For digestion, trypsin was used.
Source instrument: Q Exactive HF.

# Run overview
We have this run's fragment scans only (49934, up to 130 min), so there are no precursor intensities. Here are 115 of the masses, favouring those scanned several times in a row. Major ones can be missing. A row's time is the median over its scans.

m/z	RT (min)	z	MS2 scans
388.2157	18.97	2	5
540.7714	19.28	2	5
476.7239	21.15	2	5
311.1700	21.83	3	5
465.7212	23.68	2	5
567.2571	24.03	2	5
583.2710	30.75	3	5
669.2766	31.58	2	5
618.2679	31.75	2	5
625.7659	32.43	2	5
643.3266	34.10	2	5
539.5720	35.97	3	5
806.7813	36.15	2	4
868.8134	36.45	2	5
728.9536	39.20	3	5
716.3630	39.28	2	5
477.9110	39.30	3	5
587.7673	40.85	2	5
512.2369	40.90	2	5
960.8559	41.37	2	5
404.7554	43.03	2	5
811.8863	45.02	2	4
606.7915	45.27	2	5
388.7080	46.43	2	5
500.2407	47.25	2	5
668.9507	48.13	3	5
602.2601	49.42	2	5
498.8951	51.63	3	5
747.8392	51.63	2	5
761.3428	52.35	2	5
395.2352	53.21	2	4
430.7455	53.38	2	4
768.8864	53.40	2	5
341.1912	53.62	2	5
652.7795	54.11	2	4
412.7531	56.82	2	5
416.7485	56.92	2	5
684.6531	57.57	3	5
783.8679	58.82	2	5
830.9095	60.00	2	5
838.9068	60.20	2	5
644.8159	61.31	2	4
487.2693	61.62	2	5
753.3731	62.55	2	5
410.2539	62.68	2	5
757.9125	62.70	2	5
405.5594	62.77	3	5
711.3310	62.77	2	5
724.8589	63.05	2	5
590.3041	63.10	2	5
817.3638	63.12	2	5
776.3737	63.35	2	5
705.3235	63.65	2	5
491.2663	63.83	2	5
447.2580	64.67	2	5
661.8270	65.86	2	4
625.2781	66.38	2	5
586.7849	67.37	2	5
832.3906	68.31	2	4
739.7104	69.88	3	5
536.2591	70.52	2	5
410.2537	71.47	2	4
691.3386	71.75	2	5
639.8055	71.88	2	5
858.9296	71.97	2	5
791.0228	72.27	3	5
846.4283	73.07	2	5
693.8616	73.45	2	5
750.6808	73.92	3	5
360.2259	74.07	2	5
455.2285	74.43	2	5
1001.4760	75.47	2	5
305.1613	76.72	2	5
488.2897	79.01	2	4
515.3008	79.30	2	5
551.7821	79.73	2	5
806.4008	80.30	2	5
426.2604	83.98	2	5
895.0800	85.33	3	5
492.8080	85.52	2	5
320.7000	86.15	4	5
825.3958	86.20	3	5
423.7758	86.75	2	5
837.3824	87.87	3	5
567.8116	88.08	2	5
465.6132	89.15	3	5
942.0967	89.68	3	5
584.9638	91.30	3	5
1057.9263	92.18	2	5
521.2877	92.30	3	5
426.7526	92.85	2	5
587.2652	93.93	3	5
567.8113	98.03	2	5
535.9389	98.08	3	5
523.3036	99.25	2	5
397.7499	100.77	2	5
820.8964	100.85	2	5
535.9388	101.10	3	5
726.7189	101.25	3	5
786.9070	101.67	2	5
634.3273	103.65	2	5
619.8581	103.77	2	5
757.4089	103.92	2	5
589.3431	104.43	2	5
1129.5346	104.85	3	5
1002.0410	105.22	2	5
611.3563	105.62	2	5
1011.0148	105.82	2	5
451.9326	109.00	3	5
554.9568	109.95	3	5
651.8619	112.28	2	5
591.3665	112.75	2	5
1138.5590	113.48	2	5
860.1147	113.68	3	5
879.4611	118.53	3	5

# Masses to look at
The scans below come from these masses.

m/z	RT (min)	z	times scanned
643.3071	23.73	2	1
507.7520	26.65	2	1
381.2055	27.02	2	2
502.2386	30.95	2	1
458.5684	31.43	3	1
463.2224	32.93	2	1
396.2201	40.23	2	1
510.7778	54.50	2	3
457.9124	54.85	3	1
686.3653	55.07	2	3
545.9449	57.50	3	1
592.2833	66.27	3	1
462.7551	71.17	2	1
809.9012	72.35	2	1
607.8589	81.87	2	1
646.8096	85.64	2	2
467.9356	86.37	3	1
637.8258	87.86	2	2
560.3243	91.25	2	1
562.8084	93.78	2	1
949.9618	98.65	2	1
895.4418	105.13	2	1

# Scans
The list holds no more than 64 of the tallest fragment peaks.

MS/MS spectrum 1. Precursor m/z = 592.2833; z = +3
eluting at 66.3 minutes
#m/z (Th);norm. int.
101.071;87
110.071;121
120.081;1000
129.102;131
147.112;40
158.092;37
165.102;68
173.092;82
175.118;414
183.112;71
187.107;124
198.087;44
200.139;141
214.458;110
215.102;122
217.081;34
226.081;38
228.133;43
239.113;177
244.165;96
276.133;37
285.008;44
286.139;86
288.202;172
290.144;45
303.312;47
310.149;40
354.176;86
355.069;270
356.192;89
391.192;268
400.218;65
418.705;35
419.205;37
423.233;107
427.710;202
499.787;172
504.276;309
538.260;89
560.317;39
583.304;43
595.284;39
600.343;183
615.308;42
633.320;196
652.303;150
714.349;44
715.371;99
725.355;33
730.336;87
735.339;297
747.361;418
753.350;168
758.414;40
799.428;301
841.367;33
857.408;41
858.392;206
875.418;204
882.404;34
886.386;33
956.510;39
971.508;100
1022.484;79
Fragment annotation: 175.118: y1 +R, 290.144: y2 +D, 391.192: y3 +T, 504.276: y4 +I, 633.320: y5 +E, 747.361: y6 +N, 875.418: y7 +Q, 1022.484: y8 +F, 239.113: b2 +HT, 310.149: b3 +A, 423.233: b4 +I, 538.260: b5 +D, 595.284: b6 +G, 652.303: b7 +G, 753.350: b8 +T, 158.092: y1-17, 615.308: y5-18, 730.336: y6-17, 857.408: y7-18, 858.392: y7-17, 735.339: b8-18, 882.404: b9-18, 725.355: a8, 173.092: int(TA), 217.081: int(TD), 276.133: int(FQ), 286.139: int(IDG), 101.071: Imm-Q, 110.071: Imm-H, 120.081: Imm-F
Proposed peptide: HTAIDGGTFQNEITDR, probability 0.99

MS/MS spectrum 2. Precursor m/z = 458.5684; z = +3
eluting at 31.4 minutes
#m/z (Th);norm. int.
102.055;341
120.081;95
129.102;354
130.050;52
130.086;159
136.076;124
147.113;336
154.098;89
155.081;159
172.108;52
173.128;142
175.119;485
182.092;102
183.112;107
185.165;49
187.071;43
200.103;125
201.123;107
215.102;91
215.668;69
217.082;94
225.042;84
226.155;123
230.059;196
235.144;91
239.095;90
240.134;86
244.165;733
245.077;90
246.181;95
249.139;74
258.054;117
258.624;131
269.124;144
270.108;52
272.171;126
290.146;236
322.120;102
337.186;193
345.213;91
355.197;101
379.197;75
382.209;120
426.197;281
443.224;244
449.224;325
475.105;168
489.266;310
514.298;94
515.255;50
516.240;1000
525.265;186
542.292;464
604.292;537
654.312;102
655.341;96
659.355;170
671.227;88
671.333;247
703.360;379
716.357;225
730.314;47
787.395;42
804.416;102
Fragment annotation: 147.113: y1 +K, 244.165: y2 +P, 345.213: y3 +T, 489.266: y5 +GS, 604.292: y6 +D, 703.360: y7 +V, 443.224: b4, 542.292: b5 +V, 671.333: b6 +E, 129.102: y1-18, 130.086: y1-17, 226.155: y2-18, 183.112: b2-17, 426.197: b4-17, 525.265: b5-17, 654.312: b6-17, 514.298: a5, 102.055: Imm-E
Proposed peptide: KAENVEVDGSTPK, probability 0.99

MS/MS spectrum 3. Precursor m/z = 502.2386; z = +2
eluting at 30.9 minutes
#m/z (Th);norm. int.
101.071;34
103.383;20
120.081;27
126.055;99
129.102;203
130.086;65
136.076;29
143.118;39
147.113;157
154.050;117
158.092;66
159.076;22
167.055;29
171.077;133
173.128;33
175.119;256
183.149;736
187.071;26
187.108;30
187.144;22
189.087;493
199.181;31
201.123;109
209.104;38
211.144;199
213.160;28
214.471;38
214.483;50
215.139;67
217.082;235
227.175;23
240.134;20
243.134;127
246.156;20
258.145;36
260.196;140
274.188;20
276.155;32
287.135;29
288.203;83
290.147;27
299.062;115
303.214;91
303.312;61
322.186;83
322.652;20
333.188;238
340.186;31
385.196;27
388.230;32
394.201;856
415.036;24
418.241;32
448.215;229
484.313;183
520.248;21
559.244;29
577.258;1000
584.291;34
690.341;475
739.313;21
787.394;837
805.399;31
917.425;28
Fragment annotation: 175.119: y1 +R, 246.156: y2 +A, 333.188: y3 +S, 448.215: y4 +D, 577.258: y5 +E, 690.341: y6 +I, 787.394: y7 +P, 394.201: y7^2, 217.082: b2 +SE, 158.092: y1-17, 559.244: y5-18, 385.196: y7-18^2, 189.087: a2, 159.076: int(SA), 183.149: int(PI-28), 211.144: int(PI), 215.139: int(IE-28), 243.134: int(IE), 340.186: int(EPI)
Proposed peptide: SEPIEDSAR, probability 0.99

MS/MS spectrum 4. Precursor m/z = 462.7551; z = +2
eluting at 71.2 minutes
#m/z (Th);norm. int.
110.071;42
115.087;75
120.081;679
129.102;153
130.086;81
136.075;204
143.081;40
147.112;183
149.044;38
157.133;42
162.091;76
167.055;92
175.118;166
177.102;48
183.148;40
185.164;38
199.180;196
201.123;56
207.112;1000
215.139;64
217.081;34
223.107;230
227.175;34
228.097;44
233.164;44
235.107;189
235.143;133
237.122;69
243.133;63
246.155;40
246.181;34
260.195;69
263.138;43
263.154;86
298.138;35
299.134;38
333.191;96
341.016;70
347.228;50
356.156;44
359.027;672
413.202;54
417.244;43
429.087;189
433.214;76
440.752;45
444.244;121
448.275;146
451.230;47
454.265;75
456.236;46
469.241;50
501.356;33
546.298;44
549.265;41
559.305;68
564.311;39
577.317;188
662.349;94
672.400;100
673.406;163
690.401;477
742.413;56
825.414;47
Fragment annotation: 147.112: y1 +K, 260.195: y2 +L, 347.228: y3 +S, 448.275: y4 +T, 577.317: y5 +E, 690.401: y6 +L, 235.107: b2 +SF, 129.102: y1-18, 130.086: y1-17, 559.305: y5-18, 207.112: a2, 201.123: int(SL), 215.139: int(LE-28), 243.133: int(LE), 120.081: Imm-F
Proposed peptide: SFLETSLK, probability 0.99

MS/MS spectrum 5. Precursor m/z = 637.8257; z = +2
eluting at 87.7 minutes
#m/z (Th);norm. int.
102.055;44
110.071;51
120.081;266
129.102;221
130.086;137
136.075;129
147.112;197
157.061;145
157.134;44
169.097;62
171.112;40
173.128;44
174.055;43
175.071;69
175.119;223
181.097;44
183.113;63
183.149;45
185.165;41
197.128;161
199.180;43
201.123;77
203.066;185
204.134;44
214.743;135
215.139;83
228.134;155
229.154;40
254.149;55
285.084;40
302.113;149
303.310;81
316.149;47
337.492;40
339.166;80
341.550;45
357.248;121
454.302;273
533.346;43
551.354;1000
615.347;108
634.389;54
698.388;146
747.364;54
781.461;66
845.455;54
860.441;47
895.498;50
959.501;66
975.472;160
Fragment annotation: 147.112: y1 +K, 357.248: y3 +PL, 454.302: y4 +P, 551.354: y5 +P, 698.388: y6 +M(ox), 845.455: y7 +F, 959.501: y8 +N, 203.066: b2 +SD, 316.149: b3 +L, 129.102: y1-18, 130.086: y1-17, 634.389: y6-64, 781.461: y7-64, 895.498: y8-64, 175.071: a2, 228.134: int(LN), 120.081: Imm-F
Proposed peptide: SDLNFM(ox)PPPLK, probability 0.99

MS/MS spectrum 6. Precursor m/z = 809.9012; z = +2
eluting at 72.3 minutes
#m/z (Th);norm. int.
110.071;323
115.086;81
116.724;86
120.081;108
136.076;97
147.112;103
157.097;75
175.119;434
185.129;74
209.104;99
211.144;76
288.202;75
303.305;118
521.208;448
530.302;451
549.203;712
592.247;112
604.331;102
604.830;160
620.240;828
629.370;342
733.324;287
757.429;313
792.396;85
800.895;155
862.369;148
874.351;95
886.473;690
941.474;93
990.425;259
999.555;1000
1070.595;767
Fragment annotation: 175.119: y1 +R, 288.202: y2 +L, 530.302: y5 +GGQ, 629.370: y6 +V, 757.429: y7 +Q, 886.473: y8 +E, 999.555: y9 +I, 1070.595: y10 +A, 604.331: y11^2 +H, 549.203: b5, 620.240: b6 +A, 733.324: b7 +I, 862.369: b8 +E, 990.425: b9 +Q, 521.208: a5, 592.247: a6, 800.895: p-18^2, 157.097: int(VG), 185.129: int(AI), 209.104: int(HA), 110.071: Imm-H
Proposed peptide: (pyro)-QNADHAIEQVGGQLR, probability 0.99

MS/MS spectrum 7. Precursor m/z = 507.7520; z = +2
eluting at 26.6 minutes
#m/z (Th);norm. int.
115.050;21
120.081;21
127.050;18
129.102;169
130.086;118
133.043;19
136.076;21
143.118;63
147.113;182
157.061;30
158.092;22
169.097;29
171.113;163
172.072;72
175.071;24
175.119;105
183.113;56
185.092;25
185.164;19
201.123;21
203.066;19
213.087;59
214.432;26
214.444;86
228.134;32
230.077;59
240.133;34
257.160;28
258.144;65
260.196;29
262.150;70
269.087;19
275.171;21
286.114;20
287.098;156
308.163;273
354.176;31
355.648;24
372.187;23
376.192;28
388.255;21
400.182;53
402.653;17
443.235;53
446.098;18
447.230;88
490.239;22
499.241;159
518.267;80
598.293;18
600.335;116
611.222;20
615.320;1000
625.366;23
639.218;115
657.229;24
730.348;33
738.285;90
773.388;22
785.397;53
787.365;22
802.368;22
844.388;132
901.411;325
Fragment annotation: 175.119: y1 +R, 262.150: y2 +S, 376.192: y3 +N, 447.230: y4 +A, 518.267: y5 +A, 615.320: y6 +P, 308.163: y6^2, 730.348: y7 +D, 787.365: y8 +G, 844.388: y9 +G, 901.411: y10 +G, 171.113: b2 +LG, 228.134: b3 +G, 400.182: b5 +GD, 158.092: y1-17, 598.293: y6-17, 143.118: a2, 372.187: a5, 499.241: p-17^2, 115.050: int(GG), 169.097: int(PA), 172.072: int(GGG), 185.092: int(DP-28), 213.087: int(DP), 230.077: int(GGD), 240.133: int(PAA), 287.098: int(GGGD), 354.176: int(PAAN)
Proposed peptide: LGGGDPAANSR, probability 0.99

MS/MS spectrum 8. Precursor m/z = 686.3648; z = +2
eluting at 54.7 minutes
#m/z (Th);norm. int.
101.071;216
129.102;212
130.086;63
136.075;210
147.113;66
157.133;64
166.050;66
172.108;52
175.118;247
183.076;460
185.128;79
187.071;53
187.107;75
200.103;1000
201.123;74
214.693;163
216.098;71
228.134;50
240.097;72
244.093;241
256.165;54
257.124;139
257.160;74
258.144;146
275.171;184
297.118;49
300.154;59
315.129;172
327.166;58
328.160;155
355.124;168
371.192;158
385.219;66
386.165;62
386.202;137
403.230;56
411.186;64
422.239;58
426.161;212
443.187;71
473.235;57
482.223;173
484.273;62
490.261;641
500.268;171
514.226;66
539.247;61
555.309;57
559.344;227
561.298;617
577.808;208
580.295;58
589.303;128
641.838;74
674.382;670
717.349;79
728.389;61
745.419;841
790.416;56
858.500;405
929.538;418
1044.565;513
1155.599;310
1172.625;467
Fragment annotation: 147.113: y1 +K, 275.171: y2 +Q, 403.230: y3 +Q, 490.261: y4 +S, 561.298: y5 +A, 674.382: y6 +L, 745.419: y7 +A, 858.500: y8 +L, 929.538: y9 +A, 1044.565: y10 +D, 1172.625: y11 +Q, 200.103: b2 +AQ, 328.160: b3 +Q, 443.187: b4 +D, 514.226: b5 +A, 129.102: y1-18, 130.086: y1-17, 257.160: y2-18, 258.144: y2-17, 385.219: y3-18, 386.202: y3-17, 473.235: y4-17, 728.389: y7-17, 1155.599: y11-17, 577.808: y11-18^2, 641.838: y12-18^2, 183.076: b2-17, 426.161: b4-17, 172.108: a2, 157.133: int(AL-28), 185.128: int(AL), 187.071: int(DA), 216.098: int(SQ), 244.093: int(QD), 256.165: int(ALA), 257.124: int(QQ), 300.154: int(DAL), 315.129: int(QDA), 371.192: int(DALA), 101.071: Imm-Q
Proposed peptide: AQQDALALASQQK, probability 0.99

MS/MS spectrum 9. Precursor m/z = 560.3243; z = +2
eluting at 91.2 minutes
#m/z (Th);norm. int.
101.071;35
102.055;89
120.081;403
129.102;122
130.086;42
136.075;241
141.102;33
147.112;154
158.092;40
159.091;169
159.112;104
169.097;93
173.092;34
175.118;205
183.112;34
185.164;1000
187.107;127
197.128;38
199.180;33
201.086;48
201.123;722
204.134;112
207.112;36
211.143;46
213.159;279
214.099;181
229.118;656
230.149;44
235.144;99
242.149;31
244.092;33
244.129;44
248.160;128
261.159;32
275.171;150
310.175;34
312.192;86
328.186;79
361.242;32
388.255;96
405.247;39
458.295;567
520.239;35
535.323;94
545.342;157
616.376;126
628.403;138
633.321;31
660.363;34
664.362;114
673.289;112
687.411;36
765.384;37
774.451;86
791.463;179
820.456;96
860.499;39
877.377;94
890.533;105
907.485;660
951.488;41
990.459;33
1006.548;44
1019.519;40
Fragment annotation: 147.112: y1 +K, 204.134: y2 +G, 275.171: y3 +A, 388.255: y4 +L, 535.323: y5 +F, 664.362: y6 +E, 820.456: y8 +GV, 907.485: y9 +S, 1006.548: y10 +V, 213.159: b2 +LV, 129.102: y1-18, 130.086: y1-17, 187.107: y2-17, 185.164: a2, 242.149: int(LAG), 244.129: int(VSG), 102.055: Imm-E, 120.081: Imm-F
Proposed peptide: LVSGVEFLAGK, probability 0.99

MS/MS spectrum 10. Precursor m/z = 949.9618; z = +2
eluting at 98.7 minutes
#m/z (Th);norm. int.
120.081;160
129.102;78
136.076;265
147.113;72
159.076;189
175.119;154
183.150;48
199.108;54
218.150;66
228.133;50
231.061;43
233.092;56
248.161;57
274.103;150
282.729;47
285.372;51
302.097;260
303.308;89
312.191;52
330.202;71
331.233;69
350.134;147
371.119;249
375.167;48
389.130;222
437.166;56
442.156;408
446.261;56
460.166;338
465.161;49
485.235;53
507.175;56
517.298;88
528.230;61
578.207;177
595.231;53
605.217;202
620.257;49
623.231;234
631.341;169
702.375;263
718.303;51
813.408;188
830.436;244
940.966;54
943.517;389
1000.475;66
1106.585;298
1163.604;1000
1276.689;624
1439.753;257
Fragment annotation: 147.113: y1 +K, 218.150: y2 +A, 331.233: y3 +L, 446.261: y4 +D, 517.298: y5 +A, 631.341: y6 +N, 702.375: y7 +A, 830.436: y8 +Q, 943.517: y9 +L, 1106.585: y10 +Y, 1163.604: y11 +G, 1276.689: y12 +L, 1439.753: y13 +Y, 813.408: y15^2 +DA, 159.076: b2 +SA, 274.103: b3 +D, 389.130: b4 +D, 460.166: b5 +A, 623.231: b6 +Y, 129.102: y1-18, 371.119: b4-18, 442.156: b5-18, 605.217: b6-18, 718.303: b7-18, 595.231: a6, 231.061: int(DD), 302.097: int(ADD), 350.134: int(DAY), 465.161: int(DDAY), 136.076: Imm-Y
Proposed peptide: SADDAYLGYLQANADLAK, probability 0.99

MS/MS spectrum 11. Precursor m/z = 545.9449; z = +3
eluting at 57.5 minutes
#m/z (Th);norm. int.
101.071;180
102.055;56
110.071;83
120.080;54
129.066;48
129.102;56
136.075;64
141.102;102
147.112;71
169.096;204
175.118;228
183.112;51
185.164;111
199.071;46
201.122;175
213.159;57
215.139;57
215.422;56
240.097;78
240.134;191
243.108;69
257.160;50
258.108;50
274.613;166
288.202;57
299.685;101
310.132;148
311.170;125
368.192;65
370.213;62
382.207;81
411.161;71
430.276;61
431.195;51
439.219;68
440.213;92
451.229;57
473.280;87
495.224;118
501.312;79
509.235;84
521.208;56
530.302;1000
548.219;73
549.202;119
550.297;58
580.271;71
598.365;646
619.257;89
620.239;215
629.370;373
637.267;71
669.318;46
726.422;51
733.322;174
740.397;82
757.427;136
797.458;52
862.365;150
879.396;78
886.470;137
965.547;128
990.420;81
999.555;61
Compared with scan 6, the neutral mass is about 17.03 Da heavier. Shared peaks include that scan's y1, y2, y5, y6, y7, y8 and y9. Moved by the same mass: that scan's b6 to 637.267, b8 to 879.396.
Fragment annotation: 175.118: y1 +R, 288.202: y2 +L, 473.280: y4 +GQ, 530.302: y5 +G, 629.370: y6 +V, 757.427: y7 +Q, 886.470: y8 +E, 999.555: y9 +I, 243.108: b2 +QN, 637.267: b6, 879.396: b8 +IE, 740.397: y7-17, 411.161: b4-18, 548.219: b5-18, 549.202: b5-17, 274.613: b5-18^2, 619.257: b6-18, 620.239: b6-17, 310.132: b6-18^2, 733.322: b7-17, 862.365: b8-17, 431.195: b8-18^2, 990.420: b9-17, 495.224: b9-18^2, 101.071: a1, 240.097: int(EQ-18), 258.108: int(EQ), 451.229: int(HAIE), 102.055: Imm-E, 110.071: Imm-H
Proposed peptide: QNADHAIEQVGGQLR, probability 0.99
Likely also present: ESAPAAAAPAAQPALAAR, charge 3, m/z 545.29; its peaks: 430.276: y4, 501.312: y5, 598.365: y6, 669.318: b8, 726.422: y7, 797.458: y8, 965.547: y10

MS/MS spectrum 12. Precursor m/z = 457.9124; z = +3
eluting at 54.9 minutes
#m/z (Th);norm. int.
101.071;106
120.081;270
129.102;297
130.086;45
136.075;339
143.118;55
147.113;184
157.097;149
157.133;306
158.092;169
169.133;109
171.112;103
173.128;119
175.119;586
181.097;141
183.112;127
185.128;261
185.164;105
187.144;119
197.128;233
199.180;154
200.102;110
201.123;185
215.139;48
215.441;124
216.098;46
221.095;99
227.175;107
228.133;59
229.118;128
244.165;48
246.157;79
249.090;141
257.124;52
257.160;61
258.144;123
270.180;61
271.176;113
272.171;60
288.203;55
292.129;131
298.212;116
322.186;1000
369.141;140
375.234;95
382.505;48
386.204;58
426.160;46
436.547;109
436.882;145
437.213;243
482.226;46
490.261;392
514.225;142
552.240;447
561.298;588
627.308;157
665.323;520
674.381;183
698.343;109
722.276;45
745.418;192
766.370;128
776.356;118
The same neutral mass as scan 8, at another charge and at about the same time. Shared peaks include that scan's b2, b5, y1, y4, y5, y6 and y7.
Fragment annotation: 147.113: y1 +K, 490.261: y4 +SQQ, 561.298: y5 +A, 674.381: y6 +L, 745.418: y7 +A, 200.102: b2 +AQ, 514.225: b5 +QDA, 627.308: b6 +L, 698.343: b7 +A, 129.102: y1-18, 130.086: y1-17, 257.160: y2-18, 258.144: y2-17, 386.204: y3-17, 426.160: b4-17, 298.212: int(LAL), 101.071: Imm-Q
Proposed peptide: AQQDALALASQQK, probability 0.99

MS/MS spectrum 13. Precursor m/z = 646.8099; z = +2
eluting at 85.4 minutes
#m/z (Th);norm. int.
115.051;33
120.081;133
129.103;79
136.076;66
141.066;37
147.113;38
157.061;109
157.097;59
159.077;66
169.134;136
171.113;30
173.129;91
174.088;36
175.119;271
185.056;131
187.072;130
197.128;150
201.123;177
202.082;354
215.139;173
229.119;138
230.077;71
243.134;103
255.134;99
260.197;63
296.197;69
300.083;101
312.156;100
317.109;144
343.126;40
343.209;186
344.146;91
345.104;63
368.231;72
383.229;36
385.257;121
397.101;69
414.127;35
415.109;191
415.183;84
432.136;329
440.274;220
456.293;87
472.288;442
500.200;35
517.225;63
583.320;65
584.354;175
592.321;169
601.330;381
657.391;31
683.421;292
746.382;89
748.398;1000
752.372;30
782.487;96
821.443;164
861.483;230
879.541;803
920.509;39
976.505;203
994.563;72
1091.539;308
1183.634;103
Fragment annotation: 175.119: y1 +R, 385.257: y3 +PL, 472.288: y4 +S, 601.330: y5 +E, 748.398: y6 +F, 861.483: y7 +I, 976.505: y8 +D, 1091.539: y9 +D, 202.082: b2 +SN, 317.109: b3 +D, 432.136: b4 +D, 368.231: y3-17, 583.320: y5-18, 185.056: b2-17, 300.083: b3-17, 414.127: b4-18, 415.109: b4-17, 174.088: a2, 201.123: int(DI-28), 229.119: int(DI), 230.077: int(ND), 344.146: int(DDI), 345.104: int(NDD), 120.081: Imm-F
Proposed peptide: SNDDIFESPLR, probability 0.99
Likely also present: ADLDPVVQIPAR, charge 2, m/z 647.36; its peaks: 187.072: b2, 343.209: y3, 415.183: b4, 456.293: y4, 584.354: y5, 683.421: y6, 782.487: y7, 879.541: y8, 994.563: y9

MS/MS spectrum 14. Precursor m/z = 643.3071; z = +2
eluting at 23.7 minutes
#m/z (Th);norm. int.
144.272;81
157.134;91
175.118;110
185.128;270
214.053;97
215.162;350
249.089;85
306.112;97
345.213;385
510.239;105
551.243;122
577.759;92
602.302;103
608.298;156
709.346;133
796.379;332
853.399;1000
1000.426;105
Fragment annotation: 175.118: y1 +R, 608.298: y6, 709.346: y7 +T, 796.379: y8 +S, 853.399: y9 +G, 1000.426: y10 +M(ox), 551.243: y11^2 +T, 185.128: b2 +IA, 577.759: y12-18^2, 157.134: a2, 249.089: int(TM(ox)), 306.112: int(TM(ox)G)
Proposed peptide: IATM(ox)GSTGTSSTR, probability 0.99

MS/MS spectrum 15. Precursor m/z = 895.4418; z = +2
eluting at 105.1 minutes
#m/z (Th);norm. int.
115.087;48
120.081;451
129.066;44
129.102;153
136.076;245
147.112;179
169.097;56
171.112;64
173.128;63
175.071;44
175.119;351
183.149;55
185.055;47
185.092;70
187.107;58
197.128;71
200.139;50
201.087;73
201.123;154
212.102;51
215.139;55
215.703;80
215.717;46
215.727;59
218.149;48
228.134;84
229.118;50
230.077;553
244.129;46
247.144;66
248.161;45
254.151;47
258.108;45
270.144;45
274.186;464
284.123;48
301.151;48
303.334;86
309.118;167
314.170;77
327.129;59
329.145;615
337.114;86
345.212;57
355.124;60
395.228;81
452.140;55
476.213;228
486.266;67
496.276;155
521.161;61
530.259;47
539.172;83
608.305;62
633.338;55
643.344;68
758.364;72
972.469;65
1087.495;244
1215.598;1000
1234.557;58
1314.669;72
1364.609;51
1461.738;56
Fragment annotation: 175.119: y1 +R, 274.186: y2 +V, 486.266: y4 +PD, 633.338: y5 +F, 1215.598: y10, 608.305: y10^2, 1314.669: y11 +V, 1461.738: y12 +F, 230.077: b2 +DN, 329.145: b3 +V, 476.213: b4 +F, 972.469: y8-17, 301.151: a3, 197.128: int(VP), 200.139: int(NI-28), 228.134: int(NI), 247.144: int(VF), 120.081: Imm-F
Proposed peptide: DNVFVPEENIFPDVR, probability 0.99

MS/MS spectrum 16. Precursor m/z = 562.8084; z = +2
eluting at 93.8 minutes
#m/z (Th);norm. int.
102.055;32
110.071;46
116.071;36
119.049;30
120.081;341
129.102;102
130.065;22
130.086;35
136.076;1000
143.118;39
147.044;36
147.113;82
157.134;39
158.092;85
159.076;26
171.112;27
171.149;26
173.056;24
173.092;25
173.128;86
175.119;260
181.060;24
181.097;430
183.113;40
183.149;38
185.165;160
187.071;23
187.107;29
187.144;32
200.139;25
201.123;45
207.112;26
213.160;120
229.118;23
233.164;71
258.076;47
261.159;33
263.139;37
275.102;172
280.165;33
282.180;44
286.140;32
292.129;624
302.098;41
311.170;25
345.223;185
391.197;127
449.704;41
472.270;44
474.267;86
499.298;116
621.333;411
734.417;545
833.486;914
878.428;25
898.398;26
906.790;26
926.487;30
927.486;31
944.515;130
Fragment annotation: 175.119: y1 +R, 345.223: y3 +GI, 474.267: y4 +E, 621.333: y5 +F, 311.170: y5^2, 734.417: y6 +L, 833.486: y7 +V, 292.129: b2 +YQ, 391.197: b3 +V, 158.092: y1-17, 944.515: y8-17, 472.270: y8-18^2, 275.102: b2-17, 143.118: int(GI-28), 159.076: int(EG-28), 171.112: int(GI), 185.165: int(VL-28), 187.071: int(EG), 213.160: int(VL), 233.164: int(LF-28), 261.159: int(LF), 102.055: Imm-E, 120.081: Imm-F, 136.076: Imm-Y
Proposed peptide: YQVLFEGIR, probability 0.99

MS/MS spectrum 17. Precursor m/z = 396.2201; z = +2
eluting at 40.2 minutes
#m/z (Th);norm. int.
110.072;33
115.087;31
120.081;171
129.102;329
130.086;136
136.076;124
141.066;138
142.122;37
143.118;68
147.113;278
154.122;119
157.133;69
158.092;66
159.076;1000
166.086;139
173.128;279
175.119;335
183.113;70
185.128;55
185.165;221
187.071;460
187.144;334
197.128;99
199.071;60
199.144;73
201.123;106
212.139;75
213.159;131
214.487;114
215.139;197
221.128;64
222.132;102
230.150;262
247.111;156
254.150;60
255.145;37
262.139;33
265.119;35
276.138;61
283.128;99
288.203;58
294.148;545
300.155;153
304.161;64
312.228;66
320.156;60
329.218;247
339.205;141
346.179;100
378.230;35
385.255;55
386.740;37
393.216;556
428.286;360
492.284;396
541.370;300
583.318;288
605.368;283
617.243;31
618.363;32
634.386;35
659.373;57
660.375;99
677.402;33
Fragment annotation: 147.113: y1 +K, 294.148: y2 +M(ox), 393.216: y3 +V, 492.284: y4 +V, 605.368: y5 +L, 187.071: b2 +DA, 300.155: b3 +L, 129.102: y1-18, 130.086: y1-17, 230.150: y2-64, 276.138: y2-18, 329.218: y3-64, 428.286: y4-64, 541.370: y5-64, 659.373: y6-17, 159.076: a2, 312.228: int(LVV), 346.179: int(VVM(ox))
Proposed peptide: DALVVM(ox)K, probability 0.99

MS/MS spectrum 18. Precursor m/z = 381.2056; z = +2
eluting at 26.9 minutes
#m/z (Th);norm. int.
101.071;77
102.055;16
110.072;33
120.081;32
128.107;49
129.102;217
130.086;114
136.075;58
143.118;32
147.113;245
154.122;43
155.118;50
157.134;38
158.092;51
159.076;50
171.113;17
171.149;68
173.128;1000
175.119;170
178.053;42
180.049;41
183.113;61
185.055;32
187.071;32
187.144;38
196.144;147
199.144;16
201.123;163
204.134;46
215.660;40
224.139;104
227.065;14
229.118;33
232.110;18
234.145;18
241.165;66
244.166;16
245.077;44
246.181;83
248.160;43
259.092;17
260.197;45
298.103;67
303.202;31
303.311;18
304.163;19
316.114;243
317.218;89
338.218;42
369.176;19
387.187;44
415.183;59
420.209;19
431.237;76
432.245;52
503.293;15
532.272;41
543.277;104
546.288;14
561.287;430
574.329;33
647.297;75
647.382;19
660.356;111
Fragment annotation: 147.113: y1 +K, 246.181: y2 +V, 317.218: y3 +A, 432.245: y4 +D, 561.287: y5 +E, 660.356: y6 +V, 201.123: b2 +TV, 129.102: y1-18, 130.086: y1-17, 543.277: y5-18, 183.113: b2-18, 173.128: a2, 143.118: int(AV-28), 159.076: int(DA-28), 171.113: int(AV), 187.071: int(DA), 227.065: int(ED-18), 229.118: int(VE), 245.077: int(ED), 298.103: int(EDA-18), 316.114: int(EDA), 415.183: int(VEDA), 102.055: Imm-E
Proposed peptide: TVEDAVK, probability 0.99

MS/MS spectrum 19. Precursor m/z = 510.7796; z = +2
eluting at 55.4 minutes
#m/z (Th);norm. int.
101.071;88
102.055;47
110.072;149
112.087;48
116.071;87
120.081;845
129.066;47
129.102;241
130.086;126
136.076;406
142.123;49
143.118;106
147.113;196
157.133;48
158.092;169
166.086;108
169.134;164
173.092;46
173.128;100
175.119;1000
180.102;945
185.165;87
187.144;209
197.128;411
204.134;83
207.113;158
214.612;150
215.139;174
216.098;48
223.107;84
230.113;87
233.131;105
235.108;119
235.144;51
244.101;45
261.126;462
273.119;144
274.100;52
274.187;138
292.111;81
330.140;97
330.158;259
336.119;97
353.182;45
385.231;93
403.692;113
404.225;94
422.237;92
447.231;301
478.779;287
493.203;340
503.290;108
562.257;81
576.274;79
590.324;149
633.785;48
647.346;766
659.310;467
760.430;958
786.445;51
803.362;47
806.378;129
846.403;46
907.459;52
Fragment annotation: 175.119: y1 +R, 404.225: y3 +TQ, 503.290: y4 +V, 590.324: y5 +S, 647.346: y6 +G, 760.430: y7 +L, 907.459: y8 +M(ox), 261.126: b2 +LM(ox), 158.092: y1-17, 197.128: b2-64, 233.131: a2, 478.779: p-64^2, 101.071: Imm-Q, 112.087: Imm-R-17
Proposed peptide: LM(ox)LGSVTQR, probability 0.99

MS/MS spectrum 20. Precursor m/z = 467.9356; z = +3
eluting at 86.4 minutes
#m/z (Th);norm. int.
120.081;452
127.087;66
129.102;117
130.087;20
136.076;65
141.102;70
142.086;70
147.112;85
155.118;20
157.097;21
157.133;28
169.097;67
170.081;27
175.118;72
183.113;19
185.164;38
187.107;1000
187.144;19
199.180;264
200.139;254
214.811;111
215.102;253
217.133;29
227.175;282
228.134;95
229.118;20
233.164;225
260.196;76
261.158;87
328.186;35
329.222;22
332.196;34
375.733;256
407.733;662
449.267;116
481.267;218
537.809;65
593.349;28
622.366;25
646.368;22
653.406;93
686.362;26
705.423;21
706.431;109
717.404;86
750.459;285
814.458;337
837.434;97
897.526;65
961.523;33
Fragment annotation: 147.112: y1 +K, 646.368: y5, 717.404: y6 +A, 814.458: y7 +P, 407.733: y7^2, 961.523: y8 +F, 481.267: y8^2, 537.809: y9^2 +L, 215.102: b2 +DV, 328.186: b3 +I, 129.102: y1-18, 130.087: y1-17, 653.406: y6-64, 750.459: y7-64, 375.733: y7-64^2, 897.526: y8-64, 449.267: y8-64^2, 187.107: a2, 141.102: int(PA-28), 169.097: int(PA), 199.180: int(IL-28), 227.175: int(IL), 233.164: int(LF-28), 261.158: int(LF), 120.081: Imm-F
Proposed peptide: DVILFPAM(ox)RPVK, probability 0.99

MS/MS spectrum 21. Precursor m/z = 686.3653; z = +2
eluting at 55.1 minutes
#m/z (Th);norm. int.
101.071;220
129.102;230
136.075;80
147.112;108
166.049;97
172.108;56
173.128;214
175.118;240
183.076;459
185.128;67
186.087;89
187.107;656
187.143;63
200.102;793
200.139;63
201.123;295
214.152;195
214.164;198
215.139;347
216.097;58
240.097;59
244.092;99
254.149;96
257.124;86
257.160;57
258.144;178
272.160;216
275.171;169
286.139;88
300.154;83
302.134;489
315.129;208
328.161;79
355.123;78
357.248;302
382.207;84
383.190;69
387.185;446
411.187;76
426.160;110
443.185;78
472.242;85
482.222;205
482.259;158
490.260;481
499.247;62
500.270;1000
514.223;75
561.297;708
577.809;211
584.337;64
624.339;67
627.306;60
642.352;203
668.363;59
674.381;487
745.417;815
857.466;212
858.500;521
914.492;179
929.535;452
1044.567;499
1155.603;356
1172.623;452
Same neutral mass as scan 12, at another charge and at about the same time. The peaks in common include scan 12's b2, b5, b6, y1, y4, y5, y6 and y7.
Fragment annotation: 147.112: y1 +K, 275.171: y2 +Q, 490.260: y4 +SQ, 561.297: y5 +A, 674.381: y6 +L, 745.417: y7 +A, 858.500: y8 +L, 929.535: y9 +A, 1044.567: y10 +D, 1172.623: y11 +Q, 200.102: b2 +AQ, 328.161: b3 +Q, 443.185: b4 +D, 514.223: b5 +A, 627.306: b6 +L, 129.102: y1-18, 257.160: y2-18, 258.144: y2-17, 1155.603: y11-17, 577.809: y11-18^2, 183.076: b2-17, 426.160: b4-17, 172.108: a2, 185.128: int(AL), 216.097: int(SQ), 244.092: int(QD), 254.149: int(LAS-18), 257.124: int(QQ), 272.160: int(LAS), 300.154: int(DAL), 315.129: int(QDA), 101.071: Imm-Q
Proposed peptide: AQQDALALASQQK, probability 0.99

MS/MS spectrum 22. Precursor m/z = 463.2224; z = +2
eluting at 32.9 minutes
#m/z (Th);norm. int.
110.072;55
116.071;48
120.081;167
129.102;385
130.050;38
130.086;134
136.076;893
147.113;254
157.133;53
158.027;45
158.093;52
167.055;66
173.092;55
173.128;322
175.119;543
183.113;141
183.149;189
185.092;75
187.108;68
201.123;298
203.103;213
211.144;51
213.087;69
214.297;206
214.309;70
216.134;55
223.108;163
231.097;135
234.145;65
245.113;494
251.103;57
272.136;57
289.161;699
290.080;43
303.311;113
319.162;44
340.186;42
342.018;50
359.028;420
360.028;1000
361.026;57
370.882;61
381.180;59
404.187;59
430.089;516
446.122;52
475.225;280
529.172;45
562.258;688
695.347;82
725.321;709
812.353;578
Fragment annotation: 175.119: y1 +R, 289.161: y2 +N, 404.187: y3 +D, 475.225: y4 +A, 562.258: y5 +S, 725.321: y6 +Y, 812.353: y7 +S, 201.123: b2 +LS, 158.093: y1-17, 272.136: y2-17, 183.113: b2-18, 173.128: a2, 223.108: int(SY-28), 251.103: int(SY), 136.076: Imm-Y
Proposed peptide: LSYSADNR, probability 0.99

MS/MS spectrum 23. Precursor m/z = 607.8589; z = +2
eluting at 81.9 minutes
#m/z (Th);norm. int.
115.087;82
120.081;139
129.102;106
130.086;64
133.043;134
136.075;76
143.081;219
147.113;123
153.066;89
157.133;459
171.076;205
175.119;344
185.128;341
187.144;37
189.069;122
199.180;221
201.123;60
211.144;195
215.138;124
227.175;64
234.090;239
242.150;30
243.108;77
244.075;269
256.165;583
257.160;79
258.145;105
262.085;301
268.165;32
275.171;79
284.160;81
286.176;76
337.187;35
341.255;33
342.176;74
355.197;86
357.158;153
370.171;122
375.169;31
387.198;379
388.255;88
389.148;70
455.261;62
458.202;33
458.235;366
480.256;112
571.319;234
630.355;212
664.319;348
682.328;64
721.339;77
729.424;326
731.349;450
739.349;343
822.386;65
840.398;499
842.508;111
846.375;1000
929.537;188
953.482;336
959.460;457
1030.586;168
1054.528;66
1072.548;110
Fragment annotation: 147.113: y1 +K, 275.171: y2 +Q, 388.255: y3 +I, 630.355: y5 +NQ, 729.424: y6 +V, 842.508: y7 +L, 929.537: y8 +S, 1030.586: y9 +T, 185.128: b2 +AL, 286.176: b3 +T, 129.102: y1-18, 130.086: y1-17, 257.160: y2-18, 258.145: y2-17, 268.165: b3-18, 355.197: b4-18, 157.133: a2, 342.176: int(VNQ), 455.261: int(LVNQ)
Proposed peptide: ALTSLVNQIQK, probability 0.99

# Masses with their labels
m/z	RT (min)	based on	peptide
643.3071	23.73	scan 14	IATM(ox)GSTGTSSTR
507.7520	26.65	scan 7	LGGGDPAANSR
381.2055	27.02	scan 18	TVEDAVK
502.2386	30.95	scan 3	SEPIEDSAR
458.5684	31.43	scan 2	KAENVEVDGSTPK
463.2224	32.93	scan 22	LSYSADNR
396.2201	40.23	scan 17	DALVVM(ox)K
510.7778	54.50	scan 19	LM(ox)LGSVTQR
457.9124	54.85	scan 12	AQQDALALASQQK
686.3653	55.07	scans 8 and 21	AQQDALALASQQK
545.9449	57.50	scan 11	QNADHAIEQVGGQLR
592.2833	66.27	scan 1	HTAIDGGTFQNEITDR
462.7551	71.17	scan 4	SFLETSLK
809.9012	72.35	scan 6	(pyro)-QNADHAIEQVGGQLR
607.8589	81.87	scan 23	ALTSLVNQIQK
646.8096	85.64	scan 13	SNDDIFESPLR
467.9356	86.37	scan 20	DVILFPAM(ox)RPVK
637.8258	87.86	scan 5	SDLNFM(ox)PPPLK
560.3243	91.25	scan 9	LVSGVEFLAGK
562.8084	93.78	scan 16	YQVLFEGIR
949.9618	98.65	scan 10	SADDAYLGYLQANADLAK
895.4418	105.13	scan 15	DNVFVPEENIFPDVR